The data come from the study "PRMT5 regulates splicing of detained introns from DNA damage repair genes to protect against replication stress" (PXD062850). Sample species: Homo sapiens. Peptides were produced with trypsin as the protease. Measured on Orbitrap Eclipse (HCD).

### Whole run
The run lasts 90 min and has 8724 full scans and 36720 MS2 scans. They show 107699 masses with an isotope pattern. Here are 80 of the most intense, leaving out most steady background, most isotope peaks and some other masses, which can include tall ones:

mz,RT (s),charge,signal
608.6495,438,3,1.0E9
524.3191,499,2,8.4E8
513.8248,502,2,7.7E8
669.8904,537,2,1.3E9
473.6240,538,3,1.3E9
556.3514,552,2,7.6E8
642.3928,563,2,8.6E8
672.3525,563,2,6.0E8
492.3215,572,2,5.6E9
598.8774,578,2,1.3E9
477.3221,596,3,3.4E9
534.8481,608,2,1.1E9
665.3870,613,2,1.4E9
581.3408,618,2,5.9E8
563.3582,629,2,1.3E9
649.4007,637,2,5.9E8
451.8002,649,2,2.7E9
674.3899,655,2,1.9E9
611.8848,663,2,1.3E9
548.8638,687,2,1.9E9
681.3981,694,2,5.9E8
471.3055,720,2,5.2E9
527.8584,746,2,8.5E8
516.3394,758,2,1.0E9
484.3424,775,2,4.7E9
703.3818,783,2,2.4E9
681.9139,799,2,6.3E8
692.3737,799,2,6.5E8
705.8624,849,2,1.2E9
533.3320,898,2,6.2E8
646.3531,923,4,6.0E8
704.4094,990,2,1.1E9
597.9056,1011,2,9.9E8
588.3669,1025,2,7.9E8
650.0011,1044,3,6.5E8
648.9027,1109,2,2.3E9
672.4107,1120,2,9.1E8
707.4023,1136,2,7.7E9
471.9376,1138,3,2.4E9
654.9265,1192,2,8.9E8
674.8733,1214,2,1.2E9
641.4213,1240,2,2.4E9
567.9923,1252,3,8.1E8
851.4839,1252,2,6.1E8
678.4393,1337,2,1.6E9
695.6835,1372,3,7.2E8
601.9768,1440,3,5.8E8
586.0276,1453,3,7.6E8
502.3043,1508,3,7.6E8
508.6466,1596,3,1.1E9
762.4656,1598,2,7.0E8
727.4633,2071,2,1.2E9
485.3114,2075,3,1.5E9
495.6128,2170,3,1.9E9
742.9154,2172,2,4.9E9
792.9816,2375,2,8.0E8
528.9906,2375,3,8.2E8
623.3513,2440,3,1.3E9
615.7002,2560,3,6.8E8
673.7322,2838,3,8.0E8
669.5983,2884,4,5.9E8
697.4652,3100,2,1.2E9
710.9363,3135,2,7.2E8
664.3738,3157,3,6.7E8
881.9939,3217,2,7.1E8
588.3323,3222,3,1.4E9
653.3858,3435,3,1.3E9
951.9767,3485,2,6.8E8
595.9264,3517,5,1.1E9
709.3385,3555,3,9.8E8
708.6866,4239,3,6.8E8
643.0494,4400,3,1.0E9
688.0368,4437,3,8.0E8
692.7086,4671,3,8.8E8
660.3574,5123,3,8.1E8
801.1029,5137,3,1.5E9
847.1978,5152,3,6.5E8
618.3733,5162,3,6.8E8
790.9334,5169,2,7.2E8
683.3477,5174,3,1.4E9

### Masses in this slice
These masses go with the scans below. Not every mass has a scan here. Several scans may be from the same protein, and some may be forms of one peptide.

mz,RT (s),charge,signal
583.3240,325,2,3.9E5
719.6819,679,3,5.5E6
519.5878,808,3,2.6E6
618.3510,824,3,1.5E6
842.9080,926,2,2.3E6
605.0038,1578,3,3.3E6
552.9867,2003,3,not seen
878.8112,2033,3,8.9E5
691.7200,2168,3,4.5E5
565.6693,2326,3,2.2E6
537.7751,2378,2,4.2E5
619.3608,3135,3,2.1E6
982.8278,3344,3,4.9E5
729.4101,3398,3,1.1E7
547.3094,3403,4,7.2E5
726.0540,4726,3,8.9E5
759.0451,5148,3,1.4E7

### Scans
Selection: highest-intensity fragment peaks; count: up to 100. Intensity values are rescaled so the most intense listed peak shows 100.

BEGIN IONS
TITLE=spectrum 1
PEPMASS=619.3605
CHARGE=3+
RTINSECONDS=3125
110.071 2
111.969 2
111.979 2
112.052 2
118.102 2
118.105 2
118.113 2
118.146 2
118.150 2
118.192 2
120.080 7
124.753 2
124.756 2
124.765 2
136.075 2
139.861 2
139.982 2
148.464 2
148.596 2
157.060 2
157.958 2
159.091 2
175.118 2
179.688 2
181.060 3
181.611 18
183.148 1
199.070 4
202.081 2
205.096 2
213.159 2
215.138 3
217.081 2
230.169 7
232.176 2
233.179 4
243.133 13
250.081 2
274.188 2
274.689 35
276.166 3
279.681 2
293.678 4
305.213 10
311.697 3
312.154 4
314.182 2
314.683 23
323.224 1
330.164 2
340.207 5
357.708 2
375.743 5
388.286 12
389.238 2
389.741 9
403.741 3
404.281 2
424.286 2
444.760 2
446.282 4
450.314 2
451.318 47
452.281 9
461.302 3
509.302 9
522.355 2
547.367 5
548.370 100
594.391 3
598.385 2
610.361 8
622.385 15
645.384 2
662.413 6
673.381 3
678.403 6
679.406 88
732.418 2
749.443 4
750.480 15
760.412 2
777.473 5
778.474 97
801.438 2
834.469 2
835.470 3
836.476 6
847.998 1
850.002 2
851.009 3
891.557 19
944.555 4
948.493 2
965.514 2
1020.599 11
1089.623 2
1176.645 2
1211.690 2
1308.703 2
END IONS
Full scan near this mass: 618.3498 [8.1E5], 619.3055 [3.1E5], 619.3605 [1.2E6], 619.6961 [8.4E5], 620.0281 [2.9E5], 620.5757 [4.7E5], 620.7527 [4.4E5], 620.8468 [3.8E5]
Annotation: {"548.370": "y2", "778.474": "b5", "679.406": "b4", "451.318": "y1", "274.689": "y2^2", "891.557": "b6", "750.480": "a5", "622.385": "b3", "243.133": "int(LE)", "1020.599": "b7", "305.213": "cleaved tag", "509.302": "b2", "452.281": "b1", "120.080": "immonium F", "662.413": "y3", "836.476": "y5", "312.154": "int(LES-18)", "749.443": "y4", "199.070": "int(ES-18)", "594.391": "a3", "215.138": "int(LE-28)", "965.514": "y6", "330.164": "int(LES)", "1308.703": "b10", "202.081": "int(SN)", "1176.645": "b9-18", "1089.623": "b8-18", "217.081": "int(ES)", "424.286": "a1", "732.418": "y4-17", "213.159": "int(VL)", "645.384": "y3-17", "948.493": "y6-17"}
Assignment: [+304.2071]-FGLGVLESSNPK[+304.2071] - near certain, 99%
Source protein: Kinase suppressor of Ras 1 (KSR1, Q8IVT5)

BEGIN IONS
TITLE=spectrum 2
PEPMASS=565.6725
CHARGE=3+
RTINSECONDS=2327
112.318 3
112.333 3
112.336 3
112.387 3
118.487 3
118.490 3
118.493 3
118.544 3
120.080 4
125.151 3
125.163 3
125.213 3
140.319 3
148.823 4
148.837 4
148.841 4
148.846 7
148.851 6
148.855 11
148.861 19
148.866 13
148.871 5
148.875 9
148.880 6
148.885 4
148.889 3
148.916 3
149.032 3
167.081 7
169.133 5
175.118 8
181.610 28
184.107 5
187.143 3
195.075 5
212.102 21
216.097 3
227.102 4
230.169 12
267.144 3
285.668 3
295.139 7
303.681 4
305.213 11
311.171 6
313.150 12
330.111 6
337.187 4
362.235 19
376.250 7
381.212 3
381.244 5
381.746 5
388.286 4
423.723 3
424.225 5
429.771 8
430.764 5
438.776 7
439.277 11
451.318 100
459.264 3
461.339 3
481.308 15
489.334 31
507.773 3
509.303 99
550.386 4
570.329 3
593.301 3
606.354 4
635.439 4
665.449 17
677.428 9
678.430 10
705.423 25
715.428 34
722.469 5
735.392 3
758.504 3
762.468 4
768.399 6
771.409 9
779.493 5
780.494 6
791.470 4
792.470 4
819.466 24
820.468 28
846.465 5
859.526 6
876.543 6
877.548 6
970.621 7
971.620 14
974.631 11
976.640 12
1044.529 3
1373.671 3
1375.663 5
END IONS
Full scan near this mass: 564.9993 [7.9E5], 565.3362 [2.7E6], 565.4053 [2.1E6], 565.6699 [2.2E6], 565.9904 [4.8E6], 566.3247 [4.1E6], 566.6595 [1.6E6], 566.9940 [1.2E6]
Annotation: {"451.318": "y1", "509.303": "b2", "705.423": "b4", "819.466": "b5", "362.235": "b1", "665.449": "y3", "481.308": "a2", "313.150": "int(PNT)", "305.213": "cleaved tag", "677.428": "a4", "429.771": "y5-18^2", "295.139": "int(PNT-18)", "438.776": "y5^2", "311.171": "int(PVN)", "877.548": "y5 M+1", "859.526": "y5-17", "876.543": "y5", "779.493": "y4", "381.244": "y4-18^2", "762.468": "y4-17", "120.080": "immonium F", "792.470": "a5 M+1", "791.470": "a5", "606.354": "b3"}
Assignment: [+304.2071]-GFPVNPNTLK[+304.2071] - near certain, 99%
Source protein: Pleckstrin homology-like domain family B member 2 (PHLDB2, Q86SQ0)

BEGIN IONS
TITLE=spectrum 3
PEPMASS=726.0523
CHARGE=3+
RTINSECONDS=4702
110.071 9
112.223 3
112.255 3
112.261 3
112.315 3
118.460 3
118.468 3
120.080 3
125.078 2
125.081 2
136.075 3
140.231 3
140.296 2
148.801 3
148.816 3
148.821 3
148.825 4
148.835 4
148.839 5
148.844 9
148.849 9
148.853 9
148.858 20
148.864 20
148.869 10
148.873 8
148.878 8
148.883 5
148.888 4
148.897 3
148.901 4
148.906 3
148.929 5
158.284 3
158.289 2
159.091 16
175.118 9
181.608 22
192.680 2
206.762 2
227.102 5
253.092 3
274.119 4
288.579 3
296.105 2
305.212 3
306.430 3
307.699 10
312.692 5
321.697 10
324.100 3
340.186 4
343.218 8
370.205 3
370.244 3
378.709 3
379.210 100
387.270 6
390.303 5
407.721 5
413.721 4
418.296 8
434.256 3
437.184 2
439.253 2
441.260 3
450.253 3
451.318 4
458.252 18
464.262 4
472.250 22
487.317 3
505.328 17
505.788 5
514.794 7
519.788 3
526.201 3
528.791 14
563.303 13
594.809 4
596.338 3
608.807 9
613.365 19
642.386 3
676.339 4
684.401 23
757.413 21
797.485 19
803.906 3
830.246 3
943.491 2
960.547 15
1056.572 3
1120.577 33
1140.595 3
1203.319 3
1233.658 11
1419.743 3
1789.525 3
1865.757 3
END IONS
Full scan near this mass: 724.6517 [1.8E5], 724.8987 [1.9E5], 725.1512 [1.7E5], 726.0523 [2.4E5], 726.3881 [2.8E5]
Annotation: {"379.210": "b4^2", "1120.577": "y9", "684.401": "y6", "472.250": "b5^2", "757.413": "b4", "613.365": "y5", "797.485": "y7", "505.328": "b2", "159.091": "immonium W", "960.547": "y8", "528.791": "b6^2", "1233.658": "y10", "321.697": "b3^2", "175.118": "y1", "608.807": "b7^2", "110.071": "immonium H", "418.296": "b1", "387.270": "y3", "227.102": "int(PE)", "312.692": "b3-18^2", "390.303": "a1", "274.119": "int(LC[+57.0215])", "340.186": "int(PEI)", "370.205": "b4-18^2", "253.092": "int(HD)", "305.212": "cleaved tag", "642.386": "b3", "596.338": "y5-17", "324.100": "int(C[+57.0215]Y)", "487.317": "b2-18", "1056.572": "b6", "136.075": "immonium Y", "1419.743": "y11", "370.244": "y3-17", "526.201": "int(SHDW)", "519.788": "b6-18^2", "296.105": "int(C[+57.0215]Y-28)", "437.184": "int(LC[+57.0215]Y)", "439.253": "int(PEIV)", "943.491": "b5"}
Assignment: [+304.2071]-LSHDWLC[+57.0215]YLAPEIVR - near certain, 99%
Source protein: Kinase suppressor of Ras 1 (KSR1, Q8IVT5)

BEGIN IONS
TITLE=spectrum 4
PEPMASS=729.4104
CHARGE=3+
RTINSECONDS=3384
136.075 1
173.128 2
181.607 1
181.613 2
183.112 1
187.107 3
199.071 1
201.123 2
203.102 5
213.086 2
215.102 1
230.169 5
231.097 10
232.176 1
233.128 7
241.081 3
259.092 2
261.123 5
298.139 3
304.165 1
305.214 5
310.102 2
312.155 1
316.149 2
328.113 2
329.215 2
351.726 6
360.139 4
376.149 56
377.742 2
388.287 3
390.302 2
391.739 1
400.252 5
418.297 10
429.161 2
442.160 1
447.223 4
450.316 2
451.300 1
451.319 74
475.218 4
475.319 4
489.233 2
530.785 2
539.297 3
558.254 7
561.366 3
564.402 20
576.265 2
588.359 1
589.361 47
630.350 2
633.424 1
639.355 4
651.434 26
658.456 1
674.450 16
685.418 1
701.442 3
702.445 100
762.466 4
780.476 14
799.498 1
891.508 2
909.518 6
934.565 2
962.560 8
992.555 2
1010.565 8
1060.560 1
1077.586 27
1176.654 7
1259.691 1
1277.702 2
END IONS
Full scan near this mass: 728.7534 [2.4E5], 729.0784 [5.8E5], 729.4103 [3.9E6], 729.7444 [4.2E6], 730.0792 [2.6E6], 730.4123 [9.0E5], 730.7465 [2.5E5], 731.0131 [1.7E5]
Annotation: {"702.445": "b4", "451.319": "y1", "376.149": "int(PYD)", "589.361": "b3", "1077.586": "b7", "651.434": "y3", "564.402": "y2", "674.450": "a4", "780.476": "y4", "418.297": "b1", "231.097": "int(TE)", "962.560": "b6", "1010.565": "y6", "1176.654": "b8", "233.128": "int(PY-28)", "909.518": "y5", "203.102": "int(TE-28)", "305.214": "cleaved tag", "261.123": "int(PY)", "475.319": "b2", "762.466": "y4-18", "475.218": "int(PYDV)", "360.139": "int(TEE)", "298.139": "int(DVT-18)", "561.366": "a3", "187.107": "int(DV-28)", "241.081": "int(EE-18)", "259.092": "int(EE)", "891.508": "y5-18", "934.565": "a6", "213.086": "int(TE-18)", "316.149": "int(DVT)", "390.302": "a1", "1277.702": "b9", "489.233": "int(LPYD)", "576.265": "int(PYDVT)", "201.123": "int(VT)", "992.555": "y6-18", "173.128": "int(VT-28)", "183.112": "int(VT-18)", "1060.560": "b7-17", "685.418": "b4-17", "215.102": "int(DV)", "136.075": "immonium Y", "633.424": "y3-18", "1259.691": "b9-18", "799.498": "b5"}
Assignment: [+304.2071]-LGNLPYDVTEESIK[+304.2071] - near certain, 99%
Source protein: Eukaryotic translation initiation factor 4B (EIF4B, P23588)

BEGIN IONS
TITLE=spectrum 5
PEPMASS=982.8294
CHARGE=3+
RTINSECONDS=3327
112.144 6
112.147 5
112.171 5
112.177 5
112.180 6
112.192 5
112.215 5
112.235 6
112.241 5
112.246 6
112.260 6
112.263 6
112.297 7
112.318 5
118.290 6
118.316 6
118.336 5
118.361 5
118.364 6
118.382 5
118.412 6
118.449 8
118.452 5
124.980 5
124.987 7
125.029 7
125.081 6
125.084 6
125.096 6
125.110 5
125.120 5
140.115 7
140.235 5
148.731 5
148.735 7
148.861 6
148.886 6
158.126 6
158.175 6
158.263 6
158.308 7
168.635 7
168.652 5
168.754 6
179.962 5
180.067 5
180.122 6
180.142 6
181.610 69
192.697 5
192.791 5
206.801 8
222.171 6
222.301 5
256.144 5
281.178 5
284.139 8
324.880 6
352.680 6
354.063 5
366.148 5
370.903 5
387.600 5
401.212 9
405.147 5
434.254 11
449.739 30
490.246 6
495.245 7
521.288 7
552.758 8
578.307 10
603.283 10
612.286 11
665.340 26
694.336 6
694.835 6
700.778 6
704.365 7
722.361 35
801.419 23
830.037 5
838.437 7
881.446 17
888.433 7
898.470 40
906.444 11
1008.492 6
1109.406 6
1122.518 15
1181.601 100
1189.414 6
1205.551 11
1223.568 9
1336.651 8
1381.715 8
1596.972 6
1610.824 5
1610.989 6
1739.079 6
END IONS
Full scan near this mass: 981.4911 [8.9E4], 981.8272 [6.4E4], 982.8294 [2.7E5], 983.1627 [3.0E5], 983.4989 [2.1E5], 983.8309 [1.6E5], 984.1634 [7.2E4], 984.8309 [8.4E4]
Annotation: {"1181.601": "y11", "898.470": "y9", "722.361": "b5", "449.739": "y9^2", "665.340": "b4", "801.419": "y8", "881.446": "y9-17", "1122.518": "b9", "906.444": "b7", "434.254": "b1", "1205.551": "b10-18", "578.307": "b3", "401.212": "y8^2", "1223.568": "b10", "284.139": "int(PW)", "1381.715": "y13", "1336.651": "b11", "888.433": "b7-18", "521.288": "b2", "704.365": "y7", "256.144": "int(PW-28)", "1610.824": "y16"}
Assignment: [+304.2071]-ESGSGPSTDTLSAASLPWPPGSSQLGR - near certain, 99%
Source protein: Kinase suppressor of Ras 1 (KSR1, Q8IVT5)

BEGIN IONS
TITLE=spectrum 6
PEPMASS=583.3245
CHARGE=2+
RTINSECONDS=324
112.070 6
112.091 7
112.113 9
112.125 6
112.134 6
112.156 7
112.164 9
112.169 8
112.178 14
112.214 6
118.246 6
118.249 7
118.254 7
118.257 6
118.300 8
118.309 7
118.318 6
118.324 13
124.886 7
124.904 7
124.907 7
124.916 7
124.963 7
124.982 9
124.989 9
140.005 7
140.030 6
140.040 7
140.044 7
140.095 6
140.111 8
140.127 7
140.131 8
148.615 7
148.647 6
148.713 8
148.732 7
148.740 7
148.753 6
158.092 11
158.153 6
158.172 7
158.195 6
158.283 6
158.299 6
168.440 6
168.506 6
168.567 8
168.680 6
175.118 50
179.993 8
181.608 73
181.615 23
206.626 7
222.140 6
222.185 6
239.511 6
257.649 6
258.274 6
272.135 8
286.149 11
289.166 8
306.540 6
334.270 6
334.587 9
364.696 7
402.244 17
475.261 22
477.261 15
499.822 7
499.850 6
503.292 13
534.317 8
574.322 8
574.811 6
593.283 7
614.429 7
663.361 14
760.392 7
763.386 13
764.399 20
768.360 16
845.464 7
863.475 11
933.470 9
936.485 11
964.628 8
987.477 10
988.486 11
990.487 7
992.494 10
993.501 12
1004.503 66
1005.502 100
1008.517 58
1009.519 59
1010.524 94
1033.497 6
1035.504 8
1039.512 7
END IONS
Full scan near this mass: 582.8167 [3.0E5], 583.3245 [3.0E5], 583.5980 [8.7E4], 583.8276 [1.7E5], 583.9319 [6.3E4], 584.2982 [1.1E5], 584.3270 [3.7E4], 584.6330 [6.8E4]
Annotation: {"175.118": "y1", "402.244": "y3", "663.361": "b3", "503.292": "y4", "863.475": "b5", "286.149": "y2-17", "158.092": "y1-17", "534.317": "b2", "574.322": "p-18^2", "760.392": "y6", "845.464": "b5-18", "574.811": "p-17^2"}
Assignment: [+304.2071]-TQETVQR - very likely, 90%
Source protein: Geranylgeranyl pyrophosphate synthase (GGPS1, O95749)

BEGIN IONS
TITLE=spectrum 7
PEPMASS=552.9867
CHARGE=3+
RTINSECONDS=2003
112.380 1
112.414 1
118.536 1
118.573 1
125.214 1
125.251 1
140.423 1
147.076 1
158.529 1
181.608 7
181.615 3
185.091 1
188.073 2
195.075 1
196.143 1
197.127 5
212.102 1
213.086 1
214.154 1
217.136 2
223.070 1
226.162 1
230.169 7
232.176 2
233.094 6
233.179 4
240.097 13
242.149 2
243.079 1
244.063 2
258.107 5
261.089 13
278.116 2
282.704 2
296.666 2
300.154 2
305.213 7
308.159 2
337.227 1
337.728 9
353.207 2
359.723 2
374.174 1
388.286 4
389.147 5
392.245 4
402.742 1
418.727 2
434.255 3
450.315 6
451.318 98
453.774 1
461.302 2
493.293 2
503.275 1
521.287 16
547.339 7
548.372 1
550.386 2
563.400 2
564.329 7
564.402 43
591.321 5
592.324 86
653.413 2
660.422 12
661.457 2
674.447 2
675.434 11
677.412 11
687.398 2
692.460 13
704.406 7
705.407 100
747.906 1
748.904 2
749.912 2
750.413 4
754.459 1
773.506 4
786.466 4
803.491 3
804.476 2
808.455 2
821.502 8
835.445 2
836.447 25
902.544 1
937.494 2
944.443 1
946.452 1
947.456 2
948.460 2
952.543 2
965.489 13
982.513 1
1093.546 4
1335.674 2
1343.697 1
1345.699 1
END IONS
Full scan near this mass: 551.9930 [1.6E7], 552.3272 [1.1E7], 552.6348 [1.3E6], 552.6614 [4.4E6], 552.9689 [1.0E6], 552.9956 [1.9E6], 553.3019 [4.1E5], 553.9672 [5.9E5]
Annotation: {"705.407": "b4", "451.318": "y1", "592.324": "b3", "564.402": "y2", "836.447": "b5", "521.287": "b2", "965.489": "b6", "240.097": "int(EQ-18)", "692.460": "y3", "261.089": "int(ME)", "675.434": "y3-17", "677.412": "a4", "821.502": "y4", "564.329": "a3", "305.213": "cleaved tag", "233.094": "int(ME-28)", "258.107": "int(EQ)", "389.147": "int(MEQ)", "392.245": "b1", "1093.546": "b7", "803.491": "y4-18", "804.476": "y4-17", "282.704": "y2^2", "674.447": "y3-18", "937.494": "a6", "952.543": "y5", "493.293": "a2", "242.149": "int(QL)", "808.455": "a5", "687.398": "b4-18", "402.742": "y4-17^2", "226.162": "y1^2", "503.275": "b2-18", "243.079": "int(ME-18)", "214.154": "int(QL-28)", "374.174": "int(IME)"}
Assignment: [+304.2071]-SEAIMEQLK[+304.2071] - near certain, 99%
Source protein: Inhibitor of nuclear factor kappa-B kinase-interacting protein (IKBIP, Q70UQ0)

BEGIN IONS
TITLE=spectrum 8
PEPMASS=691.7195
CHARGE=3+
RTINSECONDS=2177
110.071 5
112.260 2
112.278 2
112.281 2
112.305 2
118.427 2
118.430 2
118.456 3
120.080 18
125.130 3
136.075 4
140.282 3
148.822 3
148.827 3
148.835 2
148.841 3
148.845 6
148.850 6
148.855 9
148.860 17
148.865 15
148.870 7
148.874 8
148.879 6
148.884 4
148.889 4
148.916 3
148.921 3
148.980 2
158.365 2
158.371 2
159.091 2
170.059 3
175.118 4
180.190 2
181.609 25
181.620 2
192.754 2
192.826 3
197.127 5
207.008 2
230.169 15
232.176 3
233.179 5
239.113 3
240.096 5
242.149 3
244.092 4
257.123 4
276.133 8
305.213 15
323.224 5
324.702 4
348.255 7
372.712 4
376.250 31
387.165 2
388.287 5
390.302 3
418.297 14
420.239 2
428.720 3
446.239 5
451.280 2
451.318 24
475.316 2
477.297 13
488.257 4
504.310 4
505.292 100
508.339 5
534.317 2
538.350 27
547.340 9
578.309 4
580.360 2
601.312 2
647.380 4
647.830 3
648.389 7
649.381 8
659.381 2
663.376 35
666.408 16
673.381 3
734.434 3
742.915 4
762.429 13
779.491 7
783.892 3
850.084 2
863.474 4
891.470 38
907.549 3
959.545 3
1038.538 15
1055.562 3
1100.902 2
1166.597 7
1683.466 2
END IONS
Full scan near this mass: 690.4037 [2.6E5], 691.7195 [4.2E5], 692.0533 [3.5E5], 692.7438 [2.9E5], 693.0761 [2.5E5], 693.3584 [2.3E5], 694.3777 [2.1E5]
Annotation: {"891.470": "b5", "538.350": "y2", "451.318": "y1", "120.080": "immonium F", "666.408": "y3", "1038.538": "b6", "305.213": "cleaved tag", "418.297": "b1", "762.429": "b4", "547.340": "b2", "649.381": "y3-17", "779.491": "y4", "648.389": "b3", "1166.597": "b7", "863.474": "a5", "324.702": "y3-18^2", "734.434": "a4", "390.302": "a1", "907.549": "y5"}
Assignment: [+304.2071]-LETNEFQQLQSK[+304.2071] - near certain, 99%
Source protein: Inhibitor of nuclear factor kappa-B kinase-interacting protein (IKBIP, Q70UQ0)

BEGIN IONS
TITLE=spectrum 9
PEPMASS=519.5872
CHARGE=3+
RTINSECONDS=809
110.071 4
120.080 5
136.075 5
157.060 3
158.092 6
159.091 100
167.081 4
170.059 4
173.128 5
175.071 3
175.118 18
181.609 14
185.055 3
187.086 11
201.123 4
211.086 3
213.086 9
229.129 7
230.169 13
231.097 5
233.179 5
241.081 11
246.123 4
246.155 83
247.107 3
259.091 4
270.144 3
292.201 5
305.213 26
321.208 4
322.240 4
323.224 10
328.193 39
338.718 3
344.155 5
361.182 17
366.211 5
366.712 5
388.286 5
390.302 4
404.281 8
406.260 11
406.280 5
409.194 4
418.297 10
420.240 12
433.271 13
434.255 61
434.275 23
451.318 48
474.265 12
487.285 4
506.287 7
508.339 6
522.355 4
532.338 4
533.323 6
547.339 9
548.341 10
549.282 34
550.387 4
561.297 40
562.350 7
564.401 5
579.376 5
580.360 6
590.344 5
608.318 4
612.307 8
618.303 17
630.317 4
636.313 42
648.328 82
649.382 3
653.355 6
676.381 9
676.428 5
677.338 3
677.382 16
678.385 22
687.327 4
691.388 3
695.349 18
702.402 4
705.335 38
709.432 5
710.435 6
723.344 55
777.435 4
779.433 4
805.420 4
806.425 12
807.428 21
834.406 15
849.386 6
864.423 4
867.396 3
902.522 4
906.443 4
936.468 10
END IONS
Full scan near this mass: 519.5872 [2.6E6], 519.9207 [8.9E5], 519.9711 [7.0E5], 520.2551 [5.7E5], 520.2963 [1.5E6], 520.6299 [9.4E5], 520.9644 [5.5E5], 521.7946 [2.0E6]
Annotation: {"159.091": "immonium W", "246.155": "y2", "648.328": "y6", "434.255": "b1", "723.344": "b4", "636.313": "b3", "561.297": "y5", "705.335": "b4-18", "549.282": "b2", "305.213": "cleaved tag", "175.118": "y1", "695.349": "a4", "361.182": "y3", "618.303": "b3-18", "834.406": "y7", "474.265": "y4", "406.260": "a1", "229.129": "y2-17", "158.092": "y1-17", "173.128": "int(SL-28)", "344.155": "y3-17", "630.317": "y6-18", "608.318": "a3", "409.194": "y7-17^2", "201.123": "int(SL)", "157.060": "int(SS-18)", "175.071": "int(SS)"}
Assignment: [+304.2071]-EDSSWSSLDAR - near certain, 99%
Source protein: Kinase suppressor of Ras 1 (KSR1, Q8IVT5)

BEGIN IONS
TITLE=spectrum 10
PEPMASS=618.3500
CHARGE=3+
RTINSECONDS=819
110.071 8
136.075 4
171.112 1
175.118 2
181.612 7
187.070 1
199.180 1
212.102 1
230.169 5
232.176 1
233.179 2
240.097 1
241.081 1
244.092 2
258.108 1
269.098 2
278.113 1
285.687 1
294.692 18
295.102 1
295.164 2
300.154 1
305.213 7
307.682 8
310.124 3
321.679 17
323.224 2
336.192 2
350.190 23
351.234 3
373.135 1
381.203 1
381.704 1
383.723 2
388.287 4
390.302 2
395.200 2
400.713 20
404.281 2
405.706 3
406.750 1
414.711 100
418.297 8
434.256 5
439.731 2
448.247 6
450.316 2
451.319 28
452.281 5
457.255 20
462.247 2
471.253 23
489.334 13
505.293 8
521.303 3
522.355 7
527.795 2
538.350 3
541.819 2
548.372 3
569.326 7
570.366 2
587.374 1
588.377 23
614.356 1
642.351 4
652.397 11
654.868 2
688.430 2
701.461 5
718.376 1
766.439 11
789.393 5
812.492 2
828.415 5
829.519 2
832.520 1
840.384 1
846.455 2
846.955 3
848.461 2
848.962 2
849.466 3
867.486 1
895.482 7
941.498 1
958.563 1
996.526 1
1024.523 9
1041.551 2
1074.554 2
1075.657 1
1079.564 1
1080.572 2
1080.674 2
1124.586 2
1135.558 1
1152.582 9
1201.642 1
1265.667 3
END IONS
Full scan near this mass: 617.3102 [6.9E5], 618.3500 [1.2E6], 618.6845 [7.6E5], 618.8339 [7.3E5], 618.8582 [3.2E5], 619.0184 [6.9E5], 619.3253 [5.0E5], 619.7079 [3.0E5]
Annotation: {"451.319": "y1", "588.377": "y2", "294.692": "y2^2", "489.334": "b2", "652.397": "b3", "766.439": "b4", "1152.582": "b7", "1024.523": "b6", "110.071": "immonium H", "418.297": "b1", "305.213": "cleaved tag", "895.482": "b5", "701.461": "y3", "136.075": "immonium Y", "351.234": "y3^2", "1265.667": "b8", "390.302": "a1", "812.492": "y4-17", "1124.586": "a7", "829.519": "y4", "570.366": "y2-18", "718.376": "y9^2", "406.750": "y4-17^2", "958.563": "y5", "996.526": "a6", "1201.642": "y7", "867.486": "a5", "373.135": "int(NEE)", "1135.558": "b7-17"}
Assignment: [+304.2071]-LAYNEEQIHK[+304.2071] - near certain, 99%
Source protein: Serine/threonine-protein kinase TBK1 (TBK1, Q9UHD2)

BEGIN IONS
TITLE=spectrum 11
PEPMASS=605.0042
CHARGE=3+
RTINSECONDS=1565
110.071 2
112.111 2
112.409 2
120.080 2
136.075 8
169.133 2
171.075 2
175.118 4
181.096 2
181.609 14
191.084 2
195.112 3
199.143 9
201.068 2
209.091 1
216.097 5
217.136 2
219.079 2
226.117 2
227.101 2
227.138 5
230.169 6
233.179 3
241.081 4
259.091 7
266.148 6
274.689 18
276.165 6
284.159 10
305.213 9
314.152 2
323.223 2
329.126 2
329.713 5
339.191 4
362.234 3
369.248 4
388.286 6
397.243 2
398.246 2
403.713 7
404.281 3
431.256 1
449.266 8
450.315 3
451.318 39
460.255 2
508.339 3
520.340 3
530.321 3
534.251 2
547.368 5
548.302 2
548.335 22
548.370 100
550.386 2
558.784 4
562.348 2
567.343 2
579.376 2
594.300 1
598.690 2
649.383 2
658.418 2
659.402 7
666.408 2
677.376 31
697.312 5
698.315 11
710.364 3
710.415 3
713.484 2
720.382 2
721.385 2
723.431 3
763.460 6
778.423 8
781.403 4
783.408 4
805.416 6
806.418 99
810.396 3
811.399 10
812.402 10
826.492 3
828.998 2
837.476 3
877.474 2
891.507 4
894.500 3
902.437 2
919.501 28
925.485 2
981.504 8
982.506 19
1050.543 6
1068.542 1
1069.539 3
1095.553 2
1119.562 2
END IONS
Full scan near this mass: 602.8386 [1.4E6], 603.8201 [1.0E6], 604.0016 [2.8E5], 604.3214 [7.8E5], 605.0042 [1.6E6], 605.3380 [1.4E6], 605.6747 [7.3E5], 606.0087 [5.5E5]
Annotation: {"548.370": "y2", "806.418": "b5", "451.318": "y1", "677.376": "b4", "919.501": "b6", "548.335": "b3", "274.689": "y2^2", "305.213": "cleaved tag", "449.266": "b2", "778.423": "a5", "659.402": "y3-17", "259.091": "int(EE)", "763.460": "y4", "1050.543": "b7", "216.097": "int(SQ)", "891.507": "a6", "241.081": "int(EE-18)", "520.340": "a3", "362.234": "b1", "530.321": "b3-18", "894.500": "y5", "1119.562": "b8-18", "658.418": "y3-18", "226.117": "int(QP)", "201.068": "int(MS-18)", "191.084": "int(MS-28)", "219.079": "int(MS)", "877.474": "y5-17", "649.383": "a4", "431.256": "b2-18"}
Assignment: [+304.2071]-GSVEEIMSQPK[+304.2071] - near certain, 99%
Source protein: Testis-expressed protein 2 (TEX2, Q8IWB9)

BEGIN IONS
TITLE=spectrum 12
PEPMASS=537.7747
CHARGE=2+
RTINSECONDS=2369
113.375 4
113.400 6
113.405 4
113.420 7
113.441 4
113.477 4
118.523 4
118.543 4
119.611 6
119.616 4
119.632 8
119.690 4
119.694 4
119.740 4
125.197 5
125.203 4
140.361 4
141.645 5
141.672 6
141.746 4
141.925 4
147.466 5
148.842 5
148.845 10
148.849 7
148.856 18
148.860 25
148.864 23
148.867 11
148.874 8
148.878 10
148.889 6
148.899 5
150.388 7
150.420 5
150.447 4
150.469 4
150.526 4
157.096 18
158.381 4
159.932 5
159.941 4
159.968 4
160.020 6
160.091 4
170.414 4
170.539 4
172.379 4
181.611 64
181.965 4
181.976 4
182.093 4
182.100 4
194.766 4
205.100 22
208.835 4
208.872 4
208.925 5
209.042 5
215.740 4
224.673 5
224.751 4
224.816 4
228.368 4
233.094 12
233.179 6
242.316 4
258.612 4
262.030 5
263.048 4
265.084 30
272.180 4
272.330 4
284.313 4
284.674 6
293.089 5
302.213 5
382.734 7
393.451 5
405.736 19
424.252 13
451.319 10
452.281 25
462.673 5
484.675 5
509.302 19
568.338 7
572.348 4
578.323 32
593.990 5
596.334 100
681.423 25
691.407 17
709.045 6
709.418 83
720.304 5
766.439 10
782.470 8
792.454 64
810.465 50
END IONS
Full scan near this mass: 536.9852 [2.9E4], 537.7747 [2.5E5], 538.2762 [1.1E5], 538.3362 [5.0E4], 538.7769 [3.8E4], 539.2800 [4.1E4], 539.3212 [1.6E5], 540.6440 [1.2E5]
Annotation: {"596.334": "b3", "709.418": "b4", "792.454": "b5-18", "810.465": "b5", "578.323": "b3-18", "265.084": "y2", "452.281": "b1", "681.423": "a4", "509.302": "b2", "691.407": "b4-18", "782.470": "a5", "568.338": "a3"}
Assignment: [+304.2071]-FGSLTMD - very likely, 90%
Source protein: Serine/threonine-protein kinase TBK1 (TBK1, Q9UHD2)

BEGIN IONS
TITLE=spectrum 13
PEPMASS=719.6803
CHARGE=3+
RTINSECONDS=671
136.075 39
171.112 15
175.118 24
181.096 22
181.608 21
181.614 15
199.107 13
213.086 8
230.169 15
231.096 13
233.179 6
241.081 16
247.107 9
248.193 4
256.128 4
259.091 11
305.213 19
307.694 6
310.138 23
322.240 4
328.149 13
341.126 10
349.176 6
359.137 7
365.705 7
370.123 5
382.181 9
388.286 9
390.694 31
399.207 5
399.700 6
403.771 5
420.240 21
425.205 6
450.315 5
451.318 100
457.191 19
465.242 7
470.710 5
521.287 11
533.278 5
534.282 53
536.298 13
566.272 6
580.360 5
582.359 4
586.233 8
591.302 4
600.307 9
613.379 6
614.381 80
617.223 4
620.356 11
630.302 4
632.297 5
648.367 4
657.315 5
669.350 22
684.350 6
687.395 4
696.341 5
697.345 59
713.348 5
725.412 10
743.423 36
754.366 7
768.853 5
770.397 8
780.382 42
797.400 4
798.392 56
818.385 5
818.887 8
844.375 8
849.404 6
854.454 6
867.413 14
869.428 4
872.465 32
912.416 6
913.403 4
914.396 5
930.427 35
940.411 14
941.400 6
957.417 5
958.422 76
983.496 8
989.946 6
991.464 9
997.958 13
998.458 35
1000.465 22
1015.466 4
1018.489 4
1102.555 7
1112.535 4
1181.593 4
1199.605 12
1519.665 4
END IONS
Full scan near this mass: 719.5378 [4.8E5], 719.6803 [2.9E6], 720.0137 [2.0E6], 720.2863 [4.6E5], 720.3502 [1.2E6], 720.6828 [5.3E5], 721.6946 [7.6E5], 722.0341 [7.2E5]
Annotation: {"451.318": "y1", "614.381": "y2", "958.422": "b5", "697.345": "b3", "798.392": "b4", "534.282": "b2", "780.382": "b4-18", "136.075": "immonium Y", "743.423": "y3", "930.427": "a5", "872.465": "y4", "310.138": "int(PTE-18)", "181.096": "int(PT-18)", "669.350": "a3", "420.240": "b1", "305.213": "cleaved tag", "457.191": "int(PTEE)", "241.081": "int(EE-18)", "171.112": "int(PT-28)", "940.411": "b5-18", "199.107": "int(PT)", "231.096": "int(TE)", "328.149": "int(PTE)", "1199.605": "y7", "259.091": "int(EE)", "725.412": "y3-18", "341.126": "int(TC[+57.0215]P-18)", "600.307": "y7^2", "983.496": "y5-18", "770.397": "a4", "586.233": "int(PTEEE)", "213.086": "int(TE-18)", "1102.555": "y6", "359.137": "int(TC[+57.0215]P)", "941.400": "b5-17", "307.694": "y2^2", "854.454": "y4-18", "1181.593": "y7-18", "591.302": "y7-18^2"}
Assignment: [+304.2071]-DNYTC[+57.0215]PTEEEYK[+304.2071] - near certain, 99%
Source protein: Geranylgeranyl pyrophosphate synthase (GGPS1, O95749)

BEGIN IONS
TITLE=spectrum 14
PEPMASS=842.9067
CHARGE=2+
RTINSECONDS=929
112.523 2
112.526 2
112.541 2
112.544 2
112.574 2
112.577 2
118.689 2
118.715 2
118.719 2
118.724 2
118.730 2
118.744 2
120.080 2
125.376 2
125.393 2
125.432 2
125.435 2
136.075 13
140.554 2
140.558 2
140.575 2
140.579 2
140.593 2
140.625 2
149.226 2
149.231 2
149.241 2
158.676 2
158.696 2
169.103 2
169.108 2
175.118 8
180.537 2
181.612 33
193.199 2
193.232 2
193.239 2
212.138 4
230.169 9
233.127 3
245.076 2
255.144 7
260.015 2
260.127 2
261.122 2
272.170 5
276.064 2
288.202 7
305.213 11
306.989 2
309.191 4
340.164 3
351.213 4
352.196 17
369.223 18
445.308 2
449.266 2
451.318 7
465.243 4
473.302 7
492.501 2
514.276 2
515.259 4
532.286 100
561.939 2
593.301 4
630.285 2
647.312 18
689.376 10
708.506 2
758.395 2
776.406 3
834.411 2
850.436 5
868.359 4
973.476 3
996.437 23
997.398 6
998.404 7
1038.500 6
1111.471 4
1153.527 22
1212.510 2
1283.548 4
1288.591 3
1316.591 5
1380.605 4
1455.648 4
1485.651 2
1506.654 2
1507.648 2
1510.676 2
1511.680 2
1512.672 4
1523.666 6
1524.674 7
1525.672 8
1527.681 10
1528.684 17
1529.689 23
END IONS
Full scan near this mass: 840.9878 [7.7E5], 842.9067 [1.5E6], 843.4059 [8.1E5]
Annotation: {"532.286": "y4", "996.437": "y8", "1153.527": "b8", "647.312": "y5", "369.223": "y3", "352.196": "y3-17", "136.075": "immonium Y", "305.213": "cleaved tag", "689.376": "b4", "175.118": "y1", "473.302": "b2", "255.144": "y2-17", "1038.500": "b7", "272.170": "y2", "1316.591": "b9", "1111.471": "y9", "1283.548": "y11", "515.259": "y4-17", "351.213": "y3-18", "233.127": "int(YP-28)", "776.406": "b5", "1288.591": "a9", "120.080": "immonium F", "1212.510": "y10", "630.285": "y5-17", "261.122": "int(YP)", "758.395": "b5-18", "445.308": "a2", "514.276": "y4-18"}
Assignment: [+304.2071]-PATDSFDDYPPR - near certain, 99%
Source protein: Eukaryotic translation initiation factor 4B (EIF4B, P23588)

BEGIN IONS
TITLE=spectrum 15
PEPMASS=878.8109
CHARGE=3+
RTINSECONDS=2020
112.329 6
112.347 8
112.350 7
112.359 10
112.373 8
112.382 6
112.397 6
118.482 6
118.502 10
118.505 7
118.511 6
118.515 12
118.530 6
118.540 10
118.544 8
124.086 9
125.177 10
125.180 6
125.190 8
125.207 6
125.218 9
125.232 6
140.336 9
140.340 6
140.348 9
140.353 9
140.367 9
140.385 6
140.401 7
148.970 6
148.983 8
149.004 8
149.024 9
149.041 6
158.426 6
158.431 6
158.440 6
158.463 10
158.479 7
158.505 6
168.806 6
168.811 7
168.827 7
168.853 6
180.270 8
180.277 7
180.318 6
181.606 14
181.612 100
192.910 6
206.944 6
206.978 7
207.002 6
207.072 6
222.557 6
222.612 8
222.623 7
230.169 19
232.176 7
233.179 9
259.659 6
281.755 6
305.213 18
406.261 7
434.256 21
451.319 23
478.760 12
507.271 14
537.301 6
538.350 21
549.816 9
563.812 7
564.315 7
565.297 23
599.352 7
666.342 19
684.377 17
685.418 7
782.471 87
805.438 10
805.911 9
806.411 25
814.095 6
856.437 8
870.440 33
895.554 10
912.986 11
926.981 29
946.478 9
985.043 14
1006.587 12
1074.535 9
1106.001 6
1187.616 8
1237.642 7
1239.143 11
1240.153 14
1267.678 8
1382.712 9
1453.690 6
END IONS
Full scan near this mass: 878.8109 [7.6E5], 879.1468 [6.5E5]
Annotation: {"782.471": "y4", "870.440": "b10^2", "926.981": "b11^2", "806.411": "b9^2", "451.319": "y1", "565.297": "b2", "434.256": "b1", "538.350": "y2", "666.342": "b3", "305.213": "cleaved tag", "684.377": "b7^2", "985.043": "y12^2", "1006.587": "y6-17", "895.554": "y5", "946.478": "int(PGK[+304.2071]DED)", "1382.712": "y9", "1267.678": "y8", "685.418": "y3", "406.261": "a1", "537.301": "a2"}
Assignment: [+304.2071]-EMTPGK[+304.2071]DEDQLPFSK[+304.2071] - near certain, 99%
Source protein: Kinase suppressor of Ras 1 (KSR1, Q8IVT5)

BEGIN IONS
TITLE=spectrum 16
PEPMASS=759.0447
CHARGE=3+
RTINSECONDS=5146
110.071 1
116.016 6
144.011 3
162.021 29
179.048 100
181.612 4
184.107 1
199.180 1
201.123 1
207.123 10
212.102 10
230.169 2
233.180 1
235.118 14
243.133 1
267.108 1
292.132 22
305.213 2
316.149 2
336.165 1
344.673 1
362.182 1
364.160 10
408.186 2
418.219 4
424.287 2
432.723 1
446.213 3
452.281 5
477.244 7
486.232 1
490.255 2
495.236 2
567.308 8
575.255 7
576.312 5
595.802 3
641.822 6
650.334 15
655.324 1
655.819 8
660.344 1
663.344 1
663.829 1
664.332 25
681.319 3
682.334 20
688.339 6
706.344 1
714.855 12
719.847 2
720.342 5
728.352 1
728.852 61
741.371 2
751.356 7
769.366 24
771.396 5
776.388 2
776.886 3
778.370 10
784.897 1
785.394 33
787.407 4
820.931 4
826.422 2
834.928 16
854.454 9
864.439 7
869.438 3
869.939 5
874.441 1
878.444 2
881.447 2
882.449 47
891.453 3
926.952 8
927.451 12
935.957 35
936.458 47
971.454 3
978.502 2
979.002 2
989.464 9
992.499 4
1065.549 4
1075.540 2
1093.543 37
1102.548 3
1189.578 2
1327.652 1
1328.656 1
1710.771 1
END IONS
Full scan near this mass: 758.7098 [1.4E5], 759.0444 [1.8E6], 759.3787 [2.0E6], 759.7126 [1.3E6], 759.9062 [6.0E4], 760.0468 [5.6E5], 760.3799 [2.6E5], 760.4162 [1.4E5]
Annotation: {"179.048": "y1", "728.852": "b10^2", "936.458": "b14^2 M+1", "882.449": "b5", "1093.543": "b7", "935.957": "b14^2", "785.394": "b11^2", "664.332": "b9^2", "769.366": "b4", "292.132": "y2", "682.334": "b3", "834.928": "b12^2", "235.118": "int(PH)", "927.451": "b14-17^2", "364.160": "int(PHE)", "207.123": "int(PH-28)", "212.102": "int(PN)", "854.454": "a5", "655.819": "b9-17^2", "926.952": "b14-18^2", "567.308": "b2", "751.356": "b4-18", "477.244": "int(PHEL)", "575.255": "int(PNPHE)", "864.439": "b5-18", "688.339": "int(PNPHEL)", "576.312": "int(PHELV)", "452.281": "b1", "720.342": "b10-17^2", "869.939": "b13-18^2 M+1", "992.499": "b15^2", "1065.549": "a7", "869.438": "b13-18^2", "776.886": "b11-17^2", "446.213": "int(PNPH)", "878.444": "b13^2", "719.847": "b10-18^2", "316.149": "int(DSL)", "776.388": "b11-18^2", "826.422": "b12-17^2", "305.213": "cleaved tag", "741.371": "a4", "424.287": "a1", "1075.540": "b7-18", "267.108": "int(HE)", "706.344": "y6", "110.071": "immonium H", "655.324": "b9-18^2", "184.107": "int(PN-28)", "201.123": "int(SL)", "1328.656": "b9 M+1", "243.133": "int(EL)", "663.344": "int(PHELVS)", "1327.652": "b9"}
Assignment: [+304.2071]-FDDSLPNPHELVSDLLC[+57.0215] - near certain, 99%
Source protein: Serine/threonine-protein kinase 17B (STK17B, O94768)

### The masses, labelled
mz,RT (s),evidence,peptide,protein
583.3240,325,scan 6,[+304.2071]-TQETVQR,GGPS1
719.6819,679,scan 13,[+304.2071]-DNYTC[+57.0215]PTEEEYK[+304.2071],GGPS1
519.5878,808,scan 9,[+304.2071]-EDSSWSSLDAR,KSR1
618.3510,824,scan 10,[+304.2071]-LAYNEEQIHK[+304.2071],TBK1
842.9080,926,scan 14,[+304.2071]-PATDSFDDYPPR,EIF4B
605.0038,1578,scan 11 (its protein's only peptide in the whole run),[+304.2071]-GSVEEIMSQPK[+304.2071],TEX2 (rests on one peptide)
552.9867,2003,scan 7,[+304.2071]-SEAIMEQLK[+304.2071],IKBIP
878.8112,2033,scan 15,[+304.2071]-EMTPGK[+304.2071]DEDQLPFSK[+304.2071],KSR1
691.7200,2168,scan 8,[+304.2071]-LETNEFQQLQSK[+304.2071],IKBIP
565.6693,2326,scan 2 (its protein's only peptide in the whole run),[+304.2071]-GFPVNPNTLK[+304.2071],PHLDB2 (rests on one peptide)
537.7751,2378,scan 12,[+304.2071]-FGSLTMD,TBK1
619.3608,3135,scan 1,[+304.2071]-FGLGVLESSNPK[+304.2071],KSR1
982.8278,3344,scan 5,[+304.2071]-ESGSGPSTDTLSAASLPWPPGSSQLGR,KSR1
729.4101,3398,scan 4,[+304.2071]-LGNLPYDVTEESIK[+304.2071],EIF4B
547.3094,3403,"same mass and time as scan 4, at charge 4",[+304.2071]-LGNLPYDVTEESIK[+304.2071],EIF4B
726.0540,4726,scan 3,[+304.2071]-LSHDWLC[+57.0215]YLAPEIVR,KSR1
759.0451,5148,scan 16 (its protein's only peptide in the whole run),[+304.2071]-FDDSLPNPHELVSDLLC[+57.0215],STK17B (rests on one peptide)

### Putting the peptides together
- Scans 1, 3, 5, 9 and 15: 5 peptides of Kinase suppressor of Ras 1 (KSR1, Q8IVT5). These scans cover residues 179-189, 191-217, 771-800 and 911-922 of its 923 residues.
- Scans 4 and 14: 2 peptides of Eukaryotic translation initiation factor 4B (EIF4B, P23588). These scans cover residues 100-113 and 203-214 of its 611 residues.
- Scans 6 and 13: 2 peptides of Geranylgeranyl pyrophosphate synthase (GGPS1, O95749). These scans cover residues 4-10 and 134-145 of its 300 residues.
- Scans 7 and 8: 2 peptides of Inhibitor of nuclear factor kappa-B kinase-interacting protein (IKBIP, Q70UQ0). These scans cover residues 81-92 and 103-111 of its 350 residues.
- Scans 10 and 12: 2 peptides of Serine/threonine-protein kinase TBK1 (TBK1, Q9UHD2). These scans cover residues 575-584 and 714-720 of its 729 residues.